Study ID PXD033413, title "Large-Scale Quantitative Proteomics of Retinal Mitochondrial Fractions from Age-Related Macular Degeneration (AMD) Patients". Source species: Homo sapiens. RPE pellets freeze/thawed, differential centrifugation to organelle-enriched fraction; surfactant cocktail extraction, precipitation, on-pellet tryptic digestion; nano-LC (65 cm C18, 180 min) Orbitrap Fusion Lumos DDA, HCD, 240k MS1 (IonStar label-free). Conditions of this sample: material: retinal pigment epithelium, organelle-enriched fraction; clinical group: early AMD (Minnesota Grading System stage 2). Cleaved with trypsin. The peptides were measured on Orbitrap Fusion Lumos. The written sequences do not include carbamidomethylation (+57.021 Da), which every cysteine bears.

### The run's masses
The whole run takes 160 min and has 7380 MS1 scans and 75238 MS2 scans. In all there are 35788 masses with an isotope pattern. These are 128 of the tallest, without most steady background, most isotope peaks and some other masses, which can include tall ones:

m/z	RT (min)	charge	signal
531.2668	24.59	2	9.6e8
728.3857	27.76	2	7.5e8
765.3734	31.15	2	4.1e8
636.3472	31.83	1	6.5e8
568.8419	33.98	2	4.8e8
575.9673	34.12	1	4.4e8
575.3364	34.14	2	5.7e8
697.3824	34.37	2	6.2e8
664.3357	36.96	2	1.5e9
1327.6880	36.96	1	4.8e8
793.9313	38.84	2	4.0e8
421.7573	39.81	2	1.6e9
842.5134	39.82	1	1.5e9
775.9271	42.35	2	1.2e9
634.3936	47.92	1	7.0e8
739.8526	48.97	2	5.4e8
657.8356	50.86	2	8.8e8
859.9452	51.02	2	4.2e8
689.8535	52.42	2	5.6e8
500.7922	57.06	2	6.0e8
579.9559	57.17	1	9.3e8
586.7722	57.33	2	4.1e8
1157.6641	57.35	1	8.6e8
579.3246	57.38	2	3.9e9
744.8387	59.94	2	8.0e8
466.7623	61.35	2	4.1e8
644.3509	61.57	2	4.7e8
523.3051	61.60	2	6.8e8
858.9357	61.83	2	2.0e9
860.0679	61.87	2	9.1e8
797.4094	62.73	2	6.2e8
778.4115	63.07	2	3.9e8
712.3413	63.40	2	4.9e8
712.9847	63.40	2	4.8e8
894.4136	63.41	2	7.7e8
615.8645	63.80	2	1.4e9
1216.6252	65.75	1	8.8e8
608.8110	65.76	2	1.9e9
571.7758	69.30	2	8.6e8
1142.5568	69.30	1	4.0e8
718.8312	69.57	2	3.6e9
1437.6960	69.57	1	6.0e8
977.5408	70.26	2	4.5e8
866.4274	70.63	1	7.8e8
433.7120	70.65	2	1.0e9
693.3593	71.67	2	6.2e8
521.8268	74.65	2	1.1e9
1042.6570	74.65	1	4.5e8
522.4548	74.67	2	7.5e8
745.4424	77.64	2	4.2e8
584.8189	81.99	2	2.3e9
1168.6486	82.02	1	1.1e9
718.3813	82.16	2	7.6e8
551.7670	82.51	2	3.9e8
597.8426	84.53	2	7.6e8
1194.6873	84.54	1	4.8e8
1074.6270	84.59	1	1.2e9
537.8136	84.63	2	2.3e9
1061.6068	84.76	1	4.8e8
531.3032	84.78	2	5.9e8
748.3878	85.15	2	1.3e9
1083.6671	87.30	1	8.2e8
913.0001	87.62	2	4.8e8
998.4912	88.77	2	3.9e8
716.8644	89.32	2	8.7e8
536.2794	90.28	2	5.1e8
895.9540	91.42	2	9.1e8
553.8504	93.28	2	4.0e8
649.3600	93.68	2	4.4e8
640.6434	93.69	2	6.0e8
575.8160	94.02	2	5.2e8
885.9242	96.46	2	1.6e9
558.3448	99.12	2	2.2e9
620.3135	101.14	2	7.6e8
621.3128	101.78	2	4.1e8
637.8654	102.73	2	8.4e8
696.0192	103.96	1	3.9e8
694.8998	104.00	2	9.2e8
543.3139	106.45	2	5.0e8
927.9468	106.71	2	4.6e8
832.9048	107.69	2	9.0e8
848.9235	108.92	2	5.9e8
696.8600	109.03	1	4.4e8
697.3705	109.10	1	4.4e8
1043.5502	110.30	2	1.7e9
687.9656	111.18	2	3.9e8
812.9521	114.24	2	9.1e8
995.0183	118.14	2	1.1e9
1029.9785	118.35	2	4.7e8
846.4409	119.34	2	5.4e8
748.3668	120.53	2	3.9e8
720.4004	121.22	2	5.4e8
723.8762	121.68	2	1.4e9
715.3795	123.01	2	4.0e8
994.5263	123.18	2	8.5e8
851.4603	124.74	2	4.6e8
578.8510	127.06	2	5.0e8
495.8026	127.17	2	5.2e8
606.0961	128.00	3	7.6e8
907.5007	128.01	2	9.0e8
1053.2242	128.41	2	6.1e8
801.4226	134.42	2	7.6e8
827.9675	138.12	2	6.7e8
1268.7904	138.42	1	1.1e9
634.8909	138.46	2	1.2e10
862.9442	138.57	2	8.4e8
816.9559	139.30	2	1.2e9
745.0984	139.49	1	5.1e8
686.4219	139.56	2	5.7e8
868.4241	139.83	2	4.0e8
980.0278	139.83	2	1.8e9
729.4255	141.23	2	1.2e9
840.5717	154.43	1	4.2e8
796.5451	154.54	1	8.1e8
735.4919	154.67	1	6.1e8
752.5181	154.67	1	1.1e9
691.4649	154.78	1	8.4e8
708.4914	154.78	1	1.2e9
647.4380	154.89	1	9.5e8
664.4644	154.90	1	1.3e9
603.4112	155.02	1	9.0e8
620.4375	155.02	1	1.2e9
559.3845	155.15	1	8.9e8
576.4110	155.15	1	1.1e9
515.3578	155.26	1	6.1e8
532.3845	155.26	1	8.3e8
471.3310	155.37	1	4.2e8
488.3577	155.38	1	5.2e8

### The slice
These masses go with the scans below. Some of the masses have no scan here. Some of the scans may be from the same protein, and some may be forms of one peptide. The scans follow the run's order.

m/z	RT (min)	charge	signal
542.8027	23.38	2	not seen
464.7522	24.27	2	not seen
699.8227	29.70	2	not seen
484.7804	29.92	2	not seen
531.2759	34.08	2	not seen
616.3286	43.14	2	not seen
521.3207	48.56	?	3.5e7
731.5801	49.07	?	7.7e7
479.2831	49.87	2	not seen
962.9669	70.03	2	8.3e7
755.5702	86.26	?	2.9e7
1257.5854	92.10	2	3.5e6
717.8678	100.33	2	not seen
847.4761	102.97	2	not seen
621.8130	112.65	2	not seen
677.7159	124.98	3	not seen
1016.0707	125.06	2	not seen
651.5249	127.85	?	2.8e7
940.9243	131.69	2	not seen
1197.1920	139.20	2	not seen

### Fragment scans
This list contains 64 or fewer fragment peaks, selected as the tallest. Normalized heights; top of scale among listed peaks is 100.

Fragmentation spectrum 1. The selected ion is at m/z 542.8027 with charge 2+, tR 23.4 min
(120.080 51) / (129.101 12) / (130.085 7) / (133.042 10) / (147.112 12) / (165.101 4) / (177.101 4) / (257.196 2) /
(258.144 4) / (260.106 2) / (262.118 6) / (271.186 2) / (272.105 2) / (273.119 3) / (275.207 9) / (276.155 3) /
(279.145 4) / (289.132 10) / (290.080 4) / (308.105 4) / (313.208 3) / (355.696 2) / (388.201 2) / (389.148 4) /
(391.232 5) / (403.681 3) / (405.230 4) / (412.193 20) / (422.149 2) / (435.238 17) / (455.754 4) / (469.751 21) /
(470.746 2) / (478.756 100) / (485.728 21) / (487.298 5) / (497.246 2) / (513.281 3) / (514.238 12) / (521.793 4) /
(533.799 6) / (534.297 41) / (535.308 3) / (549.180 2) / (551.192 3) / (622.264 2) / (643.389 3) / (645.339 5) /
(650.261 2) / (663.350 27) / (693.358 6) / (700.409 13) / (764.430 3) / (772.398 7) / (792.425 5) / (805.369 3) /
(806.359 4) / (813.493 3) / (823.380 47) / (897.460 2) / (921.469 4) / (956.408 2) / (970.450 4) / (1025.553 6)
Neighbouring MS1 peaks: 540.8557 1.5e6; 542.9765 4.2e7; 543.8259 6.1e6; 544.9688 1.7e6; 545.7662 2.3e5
Ranking:
* RRPGGWVEK: 99%
Matched peaks:
| m/z | ion |
|---|---|
| 147.112 | y1 +K |
| 276.155 | y2 +E |
| 772.398 | y7 |
| 313.208 | b2 +RR |
| 355.696 | b6^2+ |
| 405.230 | b7^2+ +V |
| 469.751 | b8^2+ +E |
| 129.101 | y1-H2O |
| 130.085 | y1-NH3 |
| 258.144 | y2-H2O |
| 455.754 | y8-H2O^2+ |
| 693.358 | b6-NH3 |
| 792.425 | b7-NH3 |
| 921.469 | b8-NH3 |
| 533.799 | p-H2O^2+ |
| 534.297 | p-NH3^2+ |
| 497.246 | internal-PGGWV |

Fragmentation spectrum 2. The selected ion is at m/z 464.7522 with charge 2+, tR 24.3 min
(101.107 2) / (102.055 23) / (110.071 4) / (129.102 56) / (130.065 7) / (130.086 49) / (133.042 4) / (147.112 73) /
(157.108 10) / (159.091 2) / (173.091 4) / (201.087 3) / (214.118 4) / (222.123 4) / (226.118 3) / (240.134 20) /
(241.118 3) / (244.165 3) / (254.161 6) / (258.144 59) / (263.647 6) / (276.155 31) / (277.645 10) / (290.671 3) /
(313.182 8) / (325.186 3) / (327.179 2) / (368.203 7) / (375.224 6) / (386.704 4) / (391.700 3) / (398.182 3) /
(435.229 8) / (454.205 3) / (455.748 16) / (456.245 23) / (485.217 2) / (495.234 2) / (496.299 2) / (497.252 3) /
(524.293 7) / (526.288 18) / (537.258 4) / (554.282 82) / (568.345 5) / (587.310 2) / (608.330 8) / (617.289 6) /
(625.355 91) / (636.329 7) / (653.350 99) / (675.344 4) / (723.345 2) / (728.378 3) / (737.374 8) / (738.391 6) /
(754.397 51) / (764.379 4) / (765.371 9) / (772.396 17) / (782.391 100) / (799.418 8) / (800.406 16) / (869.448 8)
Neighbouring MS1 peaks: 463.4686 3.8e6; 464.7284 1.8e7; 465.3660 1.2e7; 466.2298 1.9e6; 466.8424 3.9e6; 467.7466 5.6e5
Against scan 1, the neutral mass is about 156.10 Da lighter. The peaks in common include that scan's y1, y2 and y7. Shifted by that mass, divided by the ion's charge: scan 1's b6^2+ to 277.645 (b5^2+ here), b7^2+ to 327.179 (b6^2+ here), b8^2+ to 391.700 (b7^2+ here).
Ranking:
* RPGGWVEK: 99%
Matched peaks:
| m/z | ion |
|---|---|
| 147.112 | y1 +K |
| 276.155 | y2 +E |
| 375.224 | y3 +V |
| 675.344 | y6 +GGW |
| 772.396 | y7 +P |
| 386.704 | y7^2+ |
| 254.161 | b2 +RP |
| 368.203 | b4 +GG |
| 554.282 | b5 +W |
| 277.645 | b5^2+ |
| 653.350 | b6 +V |
| 327.179 | b6^2+ |
| 782.391 | b7 +E |
| 391.700 | b7^2+ |
| 129.102 | y1-H2O |
| 130.086 | y1-NH3 |
| 258.144 | y2-H2O |
| 537.258 | b5-NH3 |
| 636.329 | b6-NH3 |
| 764.379 | b7-H2O |
| 765.371 | b7-NH3 |
| 526.288 | a5 |
| 625.355 | a6 |
| 754.397 | a7 |
| 455.748 | p-H2O^2+ |
| 398.182 | internal-PGGW |
| 497.252 | internal-PGGWV |
| 101.107 | Imm-K |
| 102.055 | Imm-E |
| 159.091 | Imm-W |

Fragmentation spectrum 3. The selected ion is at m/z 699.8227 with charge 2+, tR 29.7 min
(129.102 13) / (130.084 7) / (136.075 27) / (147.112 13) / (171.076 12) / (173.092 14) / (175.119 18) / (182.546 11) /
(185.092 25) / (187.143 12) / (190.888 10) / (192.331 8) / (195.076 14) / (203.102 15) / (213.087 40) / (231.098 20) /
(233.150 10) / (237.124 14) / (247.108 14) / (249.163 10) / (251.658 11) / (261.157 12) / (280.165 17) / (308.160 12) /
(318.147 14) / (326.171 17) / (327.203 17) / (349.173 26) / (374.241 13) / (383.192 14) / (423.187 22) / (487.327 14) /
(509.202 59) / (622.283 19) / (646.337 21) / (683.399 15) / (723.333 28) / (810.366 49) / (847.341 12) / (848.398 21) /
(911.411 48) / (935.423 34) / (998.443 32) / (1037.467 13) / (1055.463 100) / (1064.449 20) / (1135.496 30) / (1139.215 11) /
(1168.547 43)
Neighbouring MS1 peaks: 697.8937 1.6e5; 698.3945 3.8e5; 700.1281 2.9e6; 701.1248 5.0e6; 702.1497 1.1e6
Ranking:
* ETLGSTSTICSDK: 99%
Matched peaks:
| m/z | ion |
|---|---|
| 147.112 | y1 +K |
| 349.173 | y3 +SD |
| 509.202 | y4 +C |
| 622.283 | y5 +I |
| 723.333 | y6 +T |
| 810.366 | y7 +S |
| 911.411 | y8 +T |
| 998.443 | y9 +S |
| 1055.463 | y10 +G |
| 1168.547 | y11 +L |
| 231.098 | b2 +ET |
| 129.102 | y1-H2O |
| 130.084 | y1-NH3 |
| 1037.467 | y10-H2O |
| 213.087 | b2-H2O |
| 326.171 | b3-H2O |
| 383.192 | b4-H2O |
| 203.102 | a2 |

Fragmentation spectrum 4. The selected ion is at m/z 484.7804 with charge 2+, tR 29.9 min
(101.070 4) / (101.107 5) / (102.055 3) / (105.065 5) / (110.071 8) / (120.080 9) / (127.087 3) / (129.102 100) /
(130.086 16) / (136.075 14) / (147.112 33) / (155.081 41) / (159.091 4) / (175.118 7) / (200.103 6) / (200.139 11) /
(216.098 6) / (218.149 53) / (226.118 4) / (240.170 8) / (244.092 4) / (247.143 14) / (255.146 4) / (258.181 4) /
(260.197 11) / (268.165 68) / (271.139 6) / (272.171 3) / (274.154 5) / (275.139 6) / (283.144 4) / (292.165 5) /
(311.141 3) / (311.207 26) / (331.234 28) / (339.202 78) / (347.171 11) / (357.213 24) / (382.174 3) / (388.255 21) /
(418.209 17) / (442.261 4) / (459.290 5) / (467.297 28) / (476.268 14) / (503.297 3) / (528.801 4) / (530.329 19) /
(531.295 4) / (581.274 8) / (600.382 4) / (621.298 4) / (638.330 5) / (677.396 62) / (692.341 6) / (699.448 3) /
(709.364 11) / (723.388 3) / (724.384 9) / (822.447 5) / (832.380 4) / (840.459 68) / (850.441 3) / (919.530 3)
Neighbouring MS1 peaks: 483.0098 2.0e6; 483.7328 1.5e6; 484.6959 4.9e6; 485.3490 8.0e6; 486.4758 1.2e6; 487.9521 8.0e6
Ranking:
* KYFAQALK: 99%
Matched peaks:
| m/z | ion |
|---|---|
| 147.112 | y1 +K |
| 260.197 | y2 +L |
| 331.234 | y3 +A |
| 459.290 | y4 +Q |
| 530.329 | y5 +A |
| 677.396 | y6 +F |
| 339.202 | y6^2+ |
| 840.459 | y7 +Y |
| 292.165 | b2 +KY |
| 638.330 | b5 +FAQ |
| 709.364 | b6 +A |
| 822.447 | b7 +L |
| 129.102 | y1-H2O |
| 130.086 | y1-NH3 |
| 442.261 | y4-NH3 |
| 274.154 | b2-H2O |
| 275.139 | b2-NH3 |
| 621.298 | b5-NH3 |
| 692.341 | b6-NH3 |
| 101.107 | a1 |
| 476.268 | p-NH3^2+ |
| 200.103 | internal-AQ |
| 271.139 | internal-AQA |
| 283.144 | internal-YF-CO |
| 311.141 | internal-YF |
| 347.171 | internal-FAQ |
| 382.174 | internal-YFA |
| 418.209 | internal-FAQA |
| 101.070 | Imm-Q |
| 120.080 | Imm-F |
| 136.075 | Imm-Y |

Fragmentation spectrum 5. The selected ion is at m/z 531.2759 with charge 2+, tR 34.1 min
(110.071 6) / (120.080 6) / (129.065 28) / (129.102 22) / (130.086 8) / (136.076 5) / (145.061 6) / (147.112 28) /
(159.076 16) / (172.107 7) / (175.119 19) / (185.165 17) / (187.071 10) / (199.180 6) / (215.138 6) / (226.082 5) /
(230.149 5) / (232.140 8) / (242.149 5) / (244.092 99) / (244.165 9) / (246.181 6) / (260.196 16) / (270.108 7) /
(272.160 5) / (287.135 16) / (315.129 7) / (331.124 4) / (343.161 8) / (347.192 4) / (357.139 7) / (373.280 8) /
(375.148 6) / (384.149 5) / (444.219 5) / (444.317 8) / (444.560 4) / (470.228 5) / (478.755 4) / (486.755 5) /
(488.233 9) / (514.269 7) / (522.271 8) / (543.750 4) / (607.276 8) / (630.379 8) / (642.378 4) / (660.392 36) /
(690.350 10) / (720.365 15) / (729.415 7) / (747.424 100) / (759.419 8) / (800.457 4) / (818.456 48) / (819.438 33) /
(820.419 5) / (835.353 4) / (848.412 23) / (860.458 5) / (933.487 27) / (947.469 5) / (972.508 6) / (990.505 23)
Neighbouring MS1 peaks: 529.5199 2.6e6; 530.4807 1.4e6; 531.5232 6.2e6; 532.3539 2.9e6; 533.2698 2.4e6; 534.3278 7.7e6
Ranking:
* AGDASESALLK: 99%
Matched peaks:
| m/z | ion |
|---|---|
| 147.112 | y1 +K |
| 260.196 | y2 +L |
| 373.280 | y3 +L |
| 444.317 | y4 +A |
| 660.392 | y6 +ES |
| 747.424 | y7 +S |
| 818.456 | y8 +A |
| 933.487 | y9 +D |
| 990.505 | y10 +G |
| 129.065 | b2 +AG |
| 244.092 | b3 +D |
| 315.129 | b4 +A |
| 129.102 | y1-H2O |
| 130.086 | y1-NH3 |
| 642.378 | y6-H2O |
| 729.415 | y7-H2O |
| 486.755 | y10-H2O^2+ |
| 226.082 | b3-H2O |
| 384.149 | b5-H2O |
| 287.135 | a4 |
| 522.271 | p-H2O^2+ |
| 159.076 | internal-AS |
| 187.071 | internal-DA |
| 272.160 | internal-SAL |
| 331.124 | internal-GDAS |
| 375.148 | internal-ASES |

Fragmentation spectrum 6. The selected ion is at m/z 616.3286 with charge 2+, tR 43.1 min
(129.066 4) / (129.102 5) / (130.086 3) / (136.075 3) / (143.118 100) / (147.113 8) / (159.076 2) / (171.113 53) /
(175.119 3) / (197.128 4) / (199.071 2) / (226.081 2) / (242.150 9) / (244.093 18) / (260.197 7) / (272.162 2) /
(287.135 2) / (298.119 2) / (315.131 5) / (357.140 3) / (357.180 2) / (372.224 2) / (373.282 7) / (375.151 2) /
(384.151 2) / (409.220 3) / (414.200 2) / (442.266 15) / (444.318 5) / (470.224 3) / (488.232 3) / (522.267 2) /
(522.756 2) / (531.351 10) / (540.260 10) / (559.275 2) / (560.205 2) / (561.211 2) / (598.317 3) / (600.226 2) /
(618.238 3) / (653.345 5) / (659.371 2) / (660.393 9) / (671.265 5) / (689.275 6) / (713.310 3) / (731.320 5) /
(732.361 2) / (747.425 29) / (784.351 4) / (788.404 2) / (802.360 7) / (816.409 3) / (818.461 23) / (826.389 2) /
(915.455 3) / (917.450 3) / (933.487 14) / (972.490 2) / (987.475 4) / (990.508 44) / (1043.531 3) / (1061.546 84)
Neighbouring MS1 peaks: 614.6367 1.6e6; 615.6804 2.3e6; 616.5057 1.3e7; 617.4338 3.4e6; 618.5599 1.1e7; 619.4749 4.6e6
Compared with scan 5, this peptide measures about 170.11 Da heavier. Shared peaks include that scan's y2, y3, y4, y6, y7, y8, y9 and y10. Shifted by that mass: scan 5's b3 to 414.200 (b5 here).
Ranking:
* AVAGDASESALLK: 99%
Matched peaks:
| m/z | ion |
|---|---|
| 147.113 | y1 +K |
| 260.197 | y2 +L |
| 373.282 | y3 +L |
| 444.318 | y4 +A |
| 531.351 | y5 +S |
| 660.393 | y6 +E |
| 747.425 | y7 +S |
| 818.461 | y8 +A |
| 933.487 | y9 +D |
| 990.508 | y10 +G |
| 1061.546 | y11 +A |
| 171.113 | b2 +AV |
| 242.150 | b3 +A |
| 414.200 | b5 +GD |
| 129.102 | y1-H2O |
| 130.086 | y1-NH3 |
| 1043.531 | y11-H2O |
| 522.267 | y11-H2O^2+ |
| 143.118 | a2 |
| 129.066 | internal-AG |
| 159.076 | internal-AS |
| 244.093 | internal-AGD |
| 272.162 | internal-SAL |
| 315.131 | internal-AGDA |
| 375.151 | internal-ASES |

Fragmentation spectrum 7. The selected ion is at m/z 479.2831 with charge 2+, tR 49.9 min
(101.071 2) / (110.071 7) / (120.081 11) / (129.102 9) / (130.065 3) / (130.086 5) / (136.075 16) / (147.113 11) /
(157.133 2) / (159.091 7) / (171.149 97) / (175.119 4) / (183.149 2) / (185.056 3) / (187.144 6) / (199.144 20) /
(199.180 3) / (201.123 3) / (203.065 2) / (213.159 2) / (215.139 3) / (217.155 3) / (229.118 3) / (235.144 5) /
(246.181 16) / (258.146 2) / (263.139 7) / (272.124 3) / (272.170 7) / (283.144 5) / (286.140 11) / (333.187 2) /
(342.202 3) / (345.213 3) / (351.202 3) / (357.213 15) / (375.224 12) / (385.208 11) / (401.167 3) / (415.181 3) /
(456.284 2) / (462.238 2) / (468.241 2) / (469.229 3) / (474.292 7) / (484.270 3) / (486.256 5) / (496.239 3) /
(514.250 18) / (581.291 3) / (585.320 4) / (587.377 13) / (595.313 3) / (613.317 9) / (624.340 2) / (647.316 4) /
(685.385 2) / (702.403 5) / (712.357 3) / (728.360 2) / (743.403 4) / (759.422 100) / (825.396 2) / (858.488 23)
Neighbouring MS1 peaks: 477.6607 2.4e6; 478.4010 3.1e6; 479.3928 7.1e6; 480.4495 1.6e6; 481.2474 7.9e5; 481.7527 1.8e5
Ranking:
* VVGDLVEVK: 70%
* VVGDIVEVK: 25%
Mass alone cannot separate the I and L versions.
Matched peaks, assuming the first:
| m/z | ion |
|---|---|
| 147.113 | y1 +K |
| 246.181 | y2 +V |
| 375.224 | y3 +E |
| 474.292 | y4 +V |
| 587.377 | y5 +L |
| 702.403 | y6 +D |
| 759.422 | y7 +G |
| 858.488 | y8 +V |
| 199.144 | b2 +VV |
| 129.102 | y1-H2O |
| 130.086 | y1-NH3 |
| 357.213 | y3-H2O |
| 456.284 | y4-H2O |
| 171.149 | a2 |
| 201.123 | internal-DL-CO |
| 213.159 | internal-LV |
| 229.118 | internal-DL |
| 272.124 | internal-VGD |
| 286.140 | internal-GDL |
| 342.202 | internal-LVE |
| 385.208 | internal-VGDL |

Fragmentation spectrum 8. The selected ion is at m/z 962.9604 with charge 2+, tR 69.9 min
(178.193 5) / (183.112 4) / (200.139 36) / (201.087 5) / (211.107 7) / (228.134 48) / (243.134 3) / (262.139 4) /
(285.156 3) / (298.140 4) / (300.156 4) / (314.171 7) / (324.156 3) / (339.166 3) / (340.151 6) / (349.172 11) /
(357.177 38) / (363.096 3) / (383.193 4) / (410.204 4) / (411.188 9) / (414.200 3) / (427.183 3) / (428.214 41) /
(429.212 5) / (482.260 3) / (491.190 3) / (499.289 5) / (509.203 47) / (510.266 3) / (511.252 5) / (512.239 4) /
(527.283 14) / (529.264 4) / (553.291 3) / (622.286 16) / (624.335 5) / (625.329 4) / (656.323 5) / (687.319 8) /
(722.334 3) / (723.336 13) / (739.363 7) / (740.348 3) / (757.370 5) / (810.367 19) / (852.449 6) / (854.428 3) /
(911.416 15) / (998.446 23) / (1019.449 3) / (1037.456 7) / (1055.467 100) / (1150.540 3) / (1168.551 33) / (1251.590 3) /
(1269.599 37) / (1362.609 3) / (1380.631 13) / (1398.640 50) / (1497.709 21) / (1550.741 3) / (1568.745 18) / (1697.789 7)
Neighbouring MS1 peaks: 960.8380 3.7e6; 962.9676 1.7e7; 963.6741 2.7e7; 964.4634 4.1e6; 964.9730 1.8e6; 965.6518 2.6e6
Relative to scan 3, this peptide measures about 526.28 Da heavier. The peaks in common include that scan's y4, y5, y6, y7, y8, y9, y10 and y11. Moved by the same mass: that scan's b2 to 757.370 (b7 here).
Ranking:
* NLEAVETLGSTSTICSDK: 99%
Matched peaks:
| m/z | ion |
|---|---|
| 262.139 | y2 +DK |
| 349.172 | y3 +S |
| 509.203 | y4 +C |
| 622.286 | y5 +I |
| 723.336 | y6 +T |
| 810.367 | y7 +S |
| 911.416 | y8 +T |
| 998.446 | y9 +S |
| 1055.467 | y10 +G |
| 1168.551 | y11 +L |
| 1269.599 | y12 +T |
| 1398.640 | y13 +E |
| 1497.709 | y14 +V |
| 1568.745 | y15 +A |
| 1697.789 | y16 +E |
| 228.134 | b2 +NL |
| 357.177 | b3 +E |
| 428.214 | b4 +A |
| 527.283 | b5 +V |
| 656.323 | b6 +E |
| 757.370 | b7 +T |
| 491.190 | y4-H2O |
| 1037.456 | y10-H2O |
| 1150.540 | y11-H2O |
| 1251.590 | y12-H2O |
| 1380.631 | y13-H2O |
| 1550.741 | y15-H2O |
| 211.107 | b2-NH3 |
| 339.166 | b3-H2O |
| 340.151 | b3-NH3 |
| 410.204 | b4-H2O |
| 411.188 | b4-NH3 |
| 739.363 | b7-H2O |
| 740.348 | b7-NH3 |
| 852.449 | b8-H2O |
| 200.139 | a2 |
| 499.289 | a5 |
| 201.087 | internal-EA |
| 243.134 | internal-LE |
| 300.156 | internal-EAV |
| 314.171 | internal-LEA |
| 363.096 | internal-CSD |

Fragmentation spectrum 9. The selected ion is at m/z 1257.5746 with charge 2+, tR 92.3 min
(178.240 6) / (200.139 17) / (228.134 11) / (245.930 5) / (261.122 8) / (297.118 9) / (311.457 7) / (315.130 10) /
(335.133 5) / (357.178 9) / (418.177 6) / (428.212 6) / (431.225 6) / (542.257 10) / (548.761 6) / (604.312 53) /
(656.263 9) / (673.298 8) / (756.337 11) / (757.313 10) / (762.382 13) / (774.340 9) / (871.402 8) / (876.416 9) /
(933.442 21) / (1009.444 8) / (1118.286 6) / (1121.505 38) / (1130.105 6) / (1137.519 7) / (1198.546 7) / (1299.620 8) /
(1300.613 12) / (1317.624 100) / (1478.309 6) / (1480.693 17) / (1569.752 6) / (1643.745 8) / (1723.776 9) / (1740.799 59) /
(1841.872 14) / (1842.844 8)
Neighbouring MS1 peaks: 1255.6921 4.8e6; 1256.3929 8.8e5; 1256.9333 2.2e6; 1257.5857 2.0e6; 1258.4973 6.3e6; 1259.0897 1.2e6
Ranking:
* NIEGQMTPYYPVGMGNGTPCSLK: 99%
Matched peaks:
| m/z | ion |
|---|---|
| 604.312 | y5 |
| 762.382 | y7 +GT |
| 876.416 | y8 +N |
| 933.442 | y9 +G |
| 1121.505 | y11 +GM |
| 1317.624 | y13 +PV |
| 1480.693 | y14 +Y |
| 1643.745 | y15 +Y |
| 1740.799 | y16 +P |
| 1841.872 | y17 +T |
| 228.134 | b2 +NI |
| 357.178 | b3 +E |
| 542.257 | b5 +GQ |
| 673.298 | b6 +M |
| 774.340 | b7 +T |
| 871.402 | b8 +P |
| 1299.620 | y13-H2O |
| 1300.613 | y13-NH3 |
| 1723.776 | y16-NH3 |
| 656.263 | b6-NH3 |
| 756.337 | b7-H2O |
| 757.313 | b7-NH3 |
| 200.139 | a2 |
| 261.122 | internal-PY |
| 297.118 | internal-EGQ-H2O |
| 315.130 | internal-EGQ |
| 418.177 | internal-GQMT |
| 428.212 | internal-IEGQ |

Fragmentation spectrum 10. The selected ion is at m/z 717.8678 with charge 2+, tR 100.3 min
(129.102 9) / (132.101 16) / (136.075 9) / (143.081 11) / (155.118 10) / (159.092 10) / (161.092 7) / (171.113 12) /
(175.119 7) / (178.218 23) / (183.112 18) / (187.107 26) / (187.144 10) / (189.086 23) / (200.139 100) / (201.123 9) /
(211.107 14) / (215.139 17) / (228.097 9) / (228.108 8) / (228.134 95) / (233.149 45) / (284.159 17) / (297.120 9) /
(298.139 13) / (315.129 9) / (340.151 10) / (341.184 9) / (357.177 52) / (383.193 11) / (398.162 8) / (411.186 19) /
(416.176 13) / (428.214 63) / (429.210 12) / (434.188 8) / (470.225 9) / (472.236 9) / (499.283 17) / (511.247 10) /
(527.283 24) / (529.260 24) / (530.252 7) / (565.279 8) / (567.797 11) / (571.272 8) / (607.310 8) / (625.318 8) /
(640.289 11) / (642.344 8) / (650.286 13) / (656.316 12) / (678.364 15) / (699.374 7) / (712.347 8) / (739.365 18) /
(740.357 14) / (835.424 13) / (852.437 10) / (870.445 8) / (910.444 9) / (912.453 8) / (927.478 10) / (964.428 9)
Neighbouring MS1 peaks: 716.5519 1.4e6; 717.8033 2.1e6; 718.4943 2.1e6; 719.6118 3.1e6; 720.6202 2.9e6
Relative to scan 8, the neutral mass is about 490.19 Da lighter. The peaks in common include that scan's b2, b3, b4, b5 and b6. Moved by the same mass: that scan's y5 to 132.101 (y1 here), y6 to 233.149 (y2 here), y10 to 565.279 (y6 here), y11 to 678.364 (y7 here).
Ranking:
* NLEAVETLGSTSTI: 99%
Matched peaks:
| m/z | ion |
|---|---|
| 132.101 | y1 +I |
| 233.149 | y2 +T |
| 565.279 | y6 |
| 678.364 | y7 +L |
| 228.134 | b2 +NL |
| 357.177 | b3 +E |
| 428.214 | b4 +A |
| 527.283 | b5 +V |
| 656.316 | b6 +E |
| 870.445 | b8 +TL |
| 927.478 | b9 +G |
| 215.139 | y2-H2O |
| 211.107 | b2-NH3 |
| 340.151 | b3-NH3 |
| 411.186 | b4-NH3 |
| 739.365 | b7-H2O |
| 740.357 | b7-NH3 |
| 852.437 | b8-H2O |
| 910.444 | b9-NH3 |
| 200.139 | a2 |
| 499.283 | a5 |
| 161.092 | internal-ST-CO |
| 171.113 | internal-AV |
| 189.086 | internal-ST |

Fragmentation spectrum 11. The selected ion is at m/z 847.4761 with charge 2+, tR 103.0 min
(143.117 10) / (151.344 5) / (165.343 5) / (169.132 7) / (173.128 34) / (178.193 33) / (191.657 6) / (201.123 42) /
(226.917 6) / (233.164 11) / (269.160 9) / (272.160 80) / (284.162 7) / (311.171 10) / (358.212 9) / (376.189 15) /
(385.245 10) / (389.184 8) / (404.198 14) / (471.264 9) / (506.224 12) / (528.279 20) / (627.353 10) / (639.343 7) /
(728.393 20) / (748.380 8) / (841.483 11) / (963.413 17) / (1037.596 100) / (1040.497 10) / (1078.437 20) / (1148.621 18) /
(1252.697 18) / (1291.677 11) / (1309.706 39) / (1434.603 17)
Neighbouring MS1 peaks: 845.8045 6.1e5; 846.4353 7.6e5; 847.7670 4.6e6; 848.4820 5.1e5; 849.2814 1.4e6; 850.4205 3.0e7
Ranking:
* SIAIGSQPVLTVGTTHI: 99%
Matched peaks:
| m/z | ion |
|---|---|
| 269.160 | y2 +HI |
| 471.264 | y4 +TT |
| 528.279 | y5 +G |
| 627.353 | y6 +V |
| 728.393 | y7 +T |
| 841.483 | y8 +L |
| 1037.596 | y10 +PV |
| 1252.697 | y12 +SQ |
| 1309.706 | y13 +G |
| 201.123 | b2 +SI |
| 272.160 | b3 +A |
| 385.245 | b4 +I |
| 1148.621 | y11-NH3 |
| 639.343 | b7-H2O |
| 173.128 | a2 |

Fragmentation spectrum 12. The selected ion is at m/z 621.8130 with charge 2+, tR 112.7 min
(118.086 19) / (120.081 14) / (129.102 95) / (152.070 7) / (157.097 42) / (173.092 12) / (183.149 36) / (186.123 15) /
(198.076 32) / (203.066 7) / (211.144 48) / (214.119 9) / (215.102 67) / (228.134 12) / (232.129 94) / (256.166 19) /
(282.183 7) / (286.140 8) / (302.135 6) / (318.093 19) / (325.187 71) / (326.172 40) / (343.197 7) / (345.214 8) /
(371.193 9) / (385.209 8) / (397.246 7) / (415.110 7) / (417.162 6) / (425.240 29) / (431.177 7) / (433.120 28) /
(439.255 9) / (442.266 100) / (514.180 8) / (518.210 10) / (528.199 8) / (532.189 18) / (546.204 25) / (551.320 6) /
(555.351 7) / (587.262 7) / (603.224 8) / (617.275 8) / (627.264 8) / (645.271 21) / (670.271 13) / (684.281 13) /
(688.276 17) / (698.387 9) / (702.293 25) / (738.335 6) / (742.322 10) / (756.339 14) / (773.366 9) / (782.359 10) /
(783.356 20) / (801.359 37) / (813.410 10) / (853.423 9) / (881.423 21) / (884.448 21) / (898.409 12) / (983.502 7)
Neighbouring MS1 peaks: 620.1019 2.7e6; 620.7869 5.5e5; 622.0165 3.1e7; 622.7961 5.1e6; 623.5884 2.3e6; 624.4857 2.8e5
Ranking:
* GVVDSDDLPLNV: 99%
Matched peaks:
| m/z | ion |
|---|---|
| 118.086 | y1 +V |
| 232.129 | y2 +N |
| 345.214 | y3 +L |
| 442.266 | y4 +P |
| 555.351 | y5 +L |
| 157.097 | b2 +GV |
| 256.166 | b3 +V |
| 371.193 | b4 +D |
| 688.276 | b7 +SDD |
| 801.359 | b8 +L |
| 898.409 | b9 +P |
| 214.119 | y2-H2O |
| 215.102 | y2-NH3 |
| 425.240 | y4-NH3 |
| 670.271 | b7-H2O |
| 783.356 | b8-H2O |
| 129.102 | a2 |
| 343.197 | a4 |
| 773.366 | a8 |
| 183.149 | internal-LP-CO |
| 203.066 | internal-DS |
| 211.144 | internal-LP |
| 228.134 | internal-LN |
| 302.135 | internal-VDS |
| 318.093 | internal-DSD |
| 325.187 | internal-PLN |
| 326.172 | internal-DLP |
| 417.162 | internal-VDSD |
| 431.177 | internal-SDDL |
| 433.120 | internal-DSDD |
| 439.255 | internal-DLPL |

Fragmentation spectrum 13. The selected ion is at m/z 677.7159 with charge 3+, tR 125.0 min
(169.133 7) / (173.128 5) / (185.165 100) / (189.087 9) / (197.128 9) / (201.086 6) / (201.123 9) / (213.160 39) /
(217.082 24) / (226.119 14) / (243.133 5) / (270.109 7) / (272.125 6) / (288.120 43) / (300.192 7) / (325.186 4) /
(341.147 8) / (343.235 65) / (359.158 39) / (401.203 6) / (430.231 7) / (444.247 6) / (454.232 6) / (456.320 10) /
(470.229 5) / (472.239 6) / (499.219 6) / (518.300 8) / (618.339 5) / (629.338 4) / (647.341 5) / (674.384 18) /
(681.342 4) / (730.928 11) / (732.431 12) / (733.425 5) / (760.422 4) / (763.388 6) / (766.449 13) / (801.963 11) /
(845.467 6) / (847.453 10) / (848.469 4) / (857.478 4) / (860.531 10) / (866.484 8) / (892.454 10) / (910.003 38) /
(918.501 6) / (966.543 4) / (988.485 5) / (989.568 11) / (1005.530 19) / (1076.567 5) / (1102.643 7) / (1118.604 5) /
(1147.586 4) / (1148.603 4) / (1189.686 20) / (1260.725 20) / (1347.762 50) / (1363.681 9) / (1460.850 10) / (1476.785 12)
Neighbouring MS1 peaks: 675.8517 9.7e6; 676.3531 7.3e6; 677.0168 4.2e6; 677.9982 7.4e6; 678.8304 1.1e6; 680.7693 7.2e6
Ranking:
* VLSEAAISASLEKFEIPVK: 99%
Matched peaks:
| m/z | ion |
|---|---|
| 343.235 | y3 +PVK |
| 456.320 | y4 +I |
| 732.431 | y6 +FE |
| 860.531 | y7 +K |
| 989.568 | y8 +E |
| 1102.643 | y9 +L |
| 1189.686 | y10 +S |
| 1260.725 | y11 +A |
| 1347.762 | y12 +S |
| 674.384 | y12^2+ |
| 1460.850 | y13 +I |
| 730.928 | y13^2+ |
| 766.449 | y14^2+ +A |
| 801.963 | y15^2+ +A |
| 866.484 | y16^2+ +E |
| 910.003 | y17^2+ +S |
| 966.543 | y18^2+ +L |
| 213.160 | b2 +VL |
| 300.192 | b3 +S |
| 857.478 | y16-H2O^2+ |
| 185.165 | a2 |
| 169.133 | internal-PV-CO |
| 173.128 | internal-LS-CO |
| 189.087 | internal-SE-CO |
| 197.128 | internal-PV |
| 201.123 | internal-LS |
| 217.082 | internal-SE |
| 243.133 | internal-LE |
| 270.109 | internal-SEA-H2O |
| 272.125 | internal-EAA |
| 288.120 | internal-SEA |
| 359.158 | internal-SEAA |
| 401.203 | internal-LSEA |
| 518.300 | internal-LEKF |

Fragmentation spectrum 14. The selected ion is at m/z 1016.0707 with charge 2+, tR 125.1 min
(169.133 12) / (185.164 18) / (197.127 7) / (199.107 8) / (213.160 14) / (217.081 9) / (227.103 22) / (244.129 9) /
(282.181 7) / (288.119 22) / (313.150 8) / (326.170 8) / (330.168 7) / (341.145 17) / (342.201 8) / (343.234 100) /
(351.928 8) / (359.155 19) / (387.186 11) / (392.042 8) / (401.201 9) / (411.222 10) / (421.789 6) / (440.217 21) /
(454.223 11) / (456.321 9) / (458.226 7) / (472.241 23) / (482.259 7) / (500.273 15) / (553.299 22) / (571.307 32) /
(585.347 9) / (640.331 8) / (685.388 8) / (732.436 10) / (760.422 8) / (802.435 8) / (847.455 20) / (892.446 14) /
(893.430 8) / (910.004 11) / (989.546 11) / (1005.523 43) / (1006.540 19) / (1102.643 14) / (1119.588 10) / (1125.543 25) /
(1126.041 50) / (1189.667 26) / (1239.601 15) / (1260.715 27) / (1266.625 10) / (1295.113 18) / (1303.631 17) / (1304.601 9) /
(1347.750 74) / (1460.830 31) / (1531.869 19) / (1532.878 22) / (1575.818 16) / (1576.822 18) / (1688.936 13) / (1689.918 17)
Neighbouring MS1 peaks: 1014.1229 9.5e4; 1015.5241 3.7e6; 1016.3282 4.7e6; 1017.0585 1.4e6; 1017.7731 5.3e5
The same neutral mass as scan 13, at another charge and at about the same time. Recurring here: that scan's y4, y6, y9, y10, y11, y12, y13 and y17^2+.
Ranking:
* VLSEAAISASLEKFEIPVK: 99%
Matched peaks:
| m/z | ion |
|---|---|
| 343.234 | y3 +PVK |
| 456.321 | y4 +I |
| 732.436 | y6 +FE |
| 1102.643 | y9 +LEK |
| 1189.667 | y10 +S |
| 1260.715 | y11 +A |
| 1347.750 | y12 +S |
| 1460.830 | y13 +I |
| 1531.869 | y14 +A |
| 910.004 | y17^2+ +SEA |
| 213.160 | b2 +VL |
| 500.273 | b5 +SEA |
| 571.307 | b6 +A |
| 1575.818 | b15 |
| 1688.936 | b16 +I |
| 282.181 | b3-H2O |
| 411.222 | b4-H2O |
| 482.259 | b5-H2O |
| 553.299 | b6-H2O |
| 185.164 | a2 |
| 169.133 | internal-PV-CO |
| 197.127 | internal-PV |
| 217.081 | internal-SE |
| 288.119 | internal-SEA |
| 330.168 | internal-LSE |
| 359.155 | internal-SEAA |
| 401.201 | internal-LSEA |
| 1532.878 | y14 isotope |
| 1576.822 | b15 isotope |

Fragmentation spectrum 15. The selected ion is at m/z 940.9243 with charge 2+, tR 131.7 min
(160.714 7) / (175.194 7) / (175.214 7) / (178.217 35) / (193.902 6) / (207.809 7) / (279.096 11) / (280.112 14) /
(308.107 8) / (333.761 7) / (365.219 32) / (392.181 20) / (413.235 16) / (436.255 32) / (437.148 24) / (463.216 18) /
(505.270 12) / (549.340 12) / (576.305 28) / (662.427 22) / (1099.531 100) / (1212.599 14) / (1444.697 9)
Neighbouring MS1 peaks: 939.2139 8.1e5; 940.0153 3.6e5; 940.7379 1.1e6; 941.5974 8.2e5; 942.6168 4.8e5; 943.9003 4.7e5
Ranking:
* CFEMTIPQFQNFYR: 90%
Matched peaks:
| m/z | ion |
|---|---|
| 1099.531 | y8 |
| 1212.599 | y9 +I |
| 1444.697 | y11 +MT |
| 308.107 | b2 +CF |
| 437.148 | b3 +E |
| 280.112 | a2 |

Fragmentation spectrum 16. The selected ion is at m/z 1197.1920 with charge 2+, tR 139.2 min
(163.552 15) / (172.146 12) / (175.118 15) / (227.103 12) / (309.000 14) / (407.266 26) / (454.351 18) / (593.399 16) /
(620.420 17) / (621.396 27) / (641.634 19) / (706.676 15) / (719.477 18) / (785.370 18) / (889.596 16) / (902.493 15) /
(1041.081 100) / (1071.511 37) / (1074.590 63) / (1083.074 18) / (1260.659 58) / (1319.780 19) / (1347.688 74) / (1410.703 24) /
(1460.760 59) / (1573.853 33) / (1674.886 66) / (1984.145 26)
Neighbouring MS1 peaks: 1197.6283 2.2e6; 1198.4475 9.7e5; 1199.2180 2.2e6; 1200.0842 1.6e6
Ranking:
* KLAPPLVTLLSGEPEVQYVALR: 90%
Matched peaks:
| m/z | ion |
|---|---|
| 175.118 | y1 +R |
| 1074.590 | y9 |
| 1260.659 | y11 +GE |
| 1347.688 | y12 +S |
| 1460.760 | y13 +L |
| 1573.853 | y14 +L |
| 1674.886 | y15 +T |
| 1041.081 | y19^2+ |
| 620.420 | b6 |
| 719.477 | b7 +V |
| 1319.780 | b13 |
| 227.103 | internal-EP |
| 407.266 | internal-PPLV |
| 621.396 | internal-PPLVTL |

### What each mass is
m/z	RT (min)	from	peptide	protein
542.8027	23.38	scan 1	RRPGGWVEK	ATP1A1
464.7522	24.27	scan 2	RPGGWVEK	ATP1A1
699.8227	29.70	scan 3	ETLGSTSTICSDK	ATP1A1 (or a close relative)
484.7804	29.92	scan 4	KYFAQALK	EMC2
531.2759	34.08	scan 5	AGDASESALLK	ATP1A1 (or a close relative)
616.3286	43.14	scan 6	AVAGDASESALLK	ATP1A1
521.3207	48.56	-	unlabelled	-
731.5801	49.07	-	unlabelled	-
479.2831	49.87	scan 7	VVGDLVEVK (I or L uncertain)	ATP1A1 (or a close relative)
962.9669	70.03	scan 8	NLEAVETLGSTSTICSDK	ATP1A1 (or a close relative)
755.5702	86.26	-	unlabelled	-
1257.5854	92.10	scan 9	NIEGQMTPYYPVGMGNGTPCSLK	ERLEC1
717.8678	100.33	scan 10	NLEAVETLGSTSTI	ATP1A1 (or a close relative)
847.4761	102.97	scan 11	SIAIGSQPVLTVGTTHI	ERLEC1
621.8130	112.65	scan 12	GVVDSDDLPLNV	HSP90B1
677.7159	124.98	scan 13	VLSEAAISASLEKFEIPVK	ACSL3
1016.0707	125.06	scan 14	VLSEAAISASLEKFEIPVK	ACSL3
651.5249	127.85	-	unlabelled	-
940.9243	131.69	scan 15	CFEMTIPQFQNFYR	COMMD6
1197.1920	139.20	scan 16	KLAPPLVTLLSGEPEVQYVALR	AP2B1

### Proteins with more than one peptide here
- Scans 1, 2, 3, 5, 6, 7, 8 and 10: 8 peptides of Sodium/potassium-transporting ATPase subunit alpha-1 (ATP1A1, P05023). These scans cover residues 186-194, 360-377, 446-458 and 1011-1019 of its 1023 residues. 5 of the peptides could also come from a close relative.
- Scans 9 and 11: 2 peptides of Endoplasmic reticulum lectin 1 (ERLEC1, Q96DZ1). These scans cover residues 180-202 and 310-326 of its 483 residues.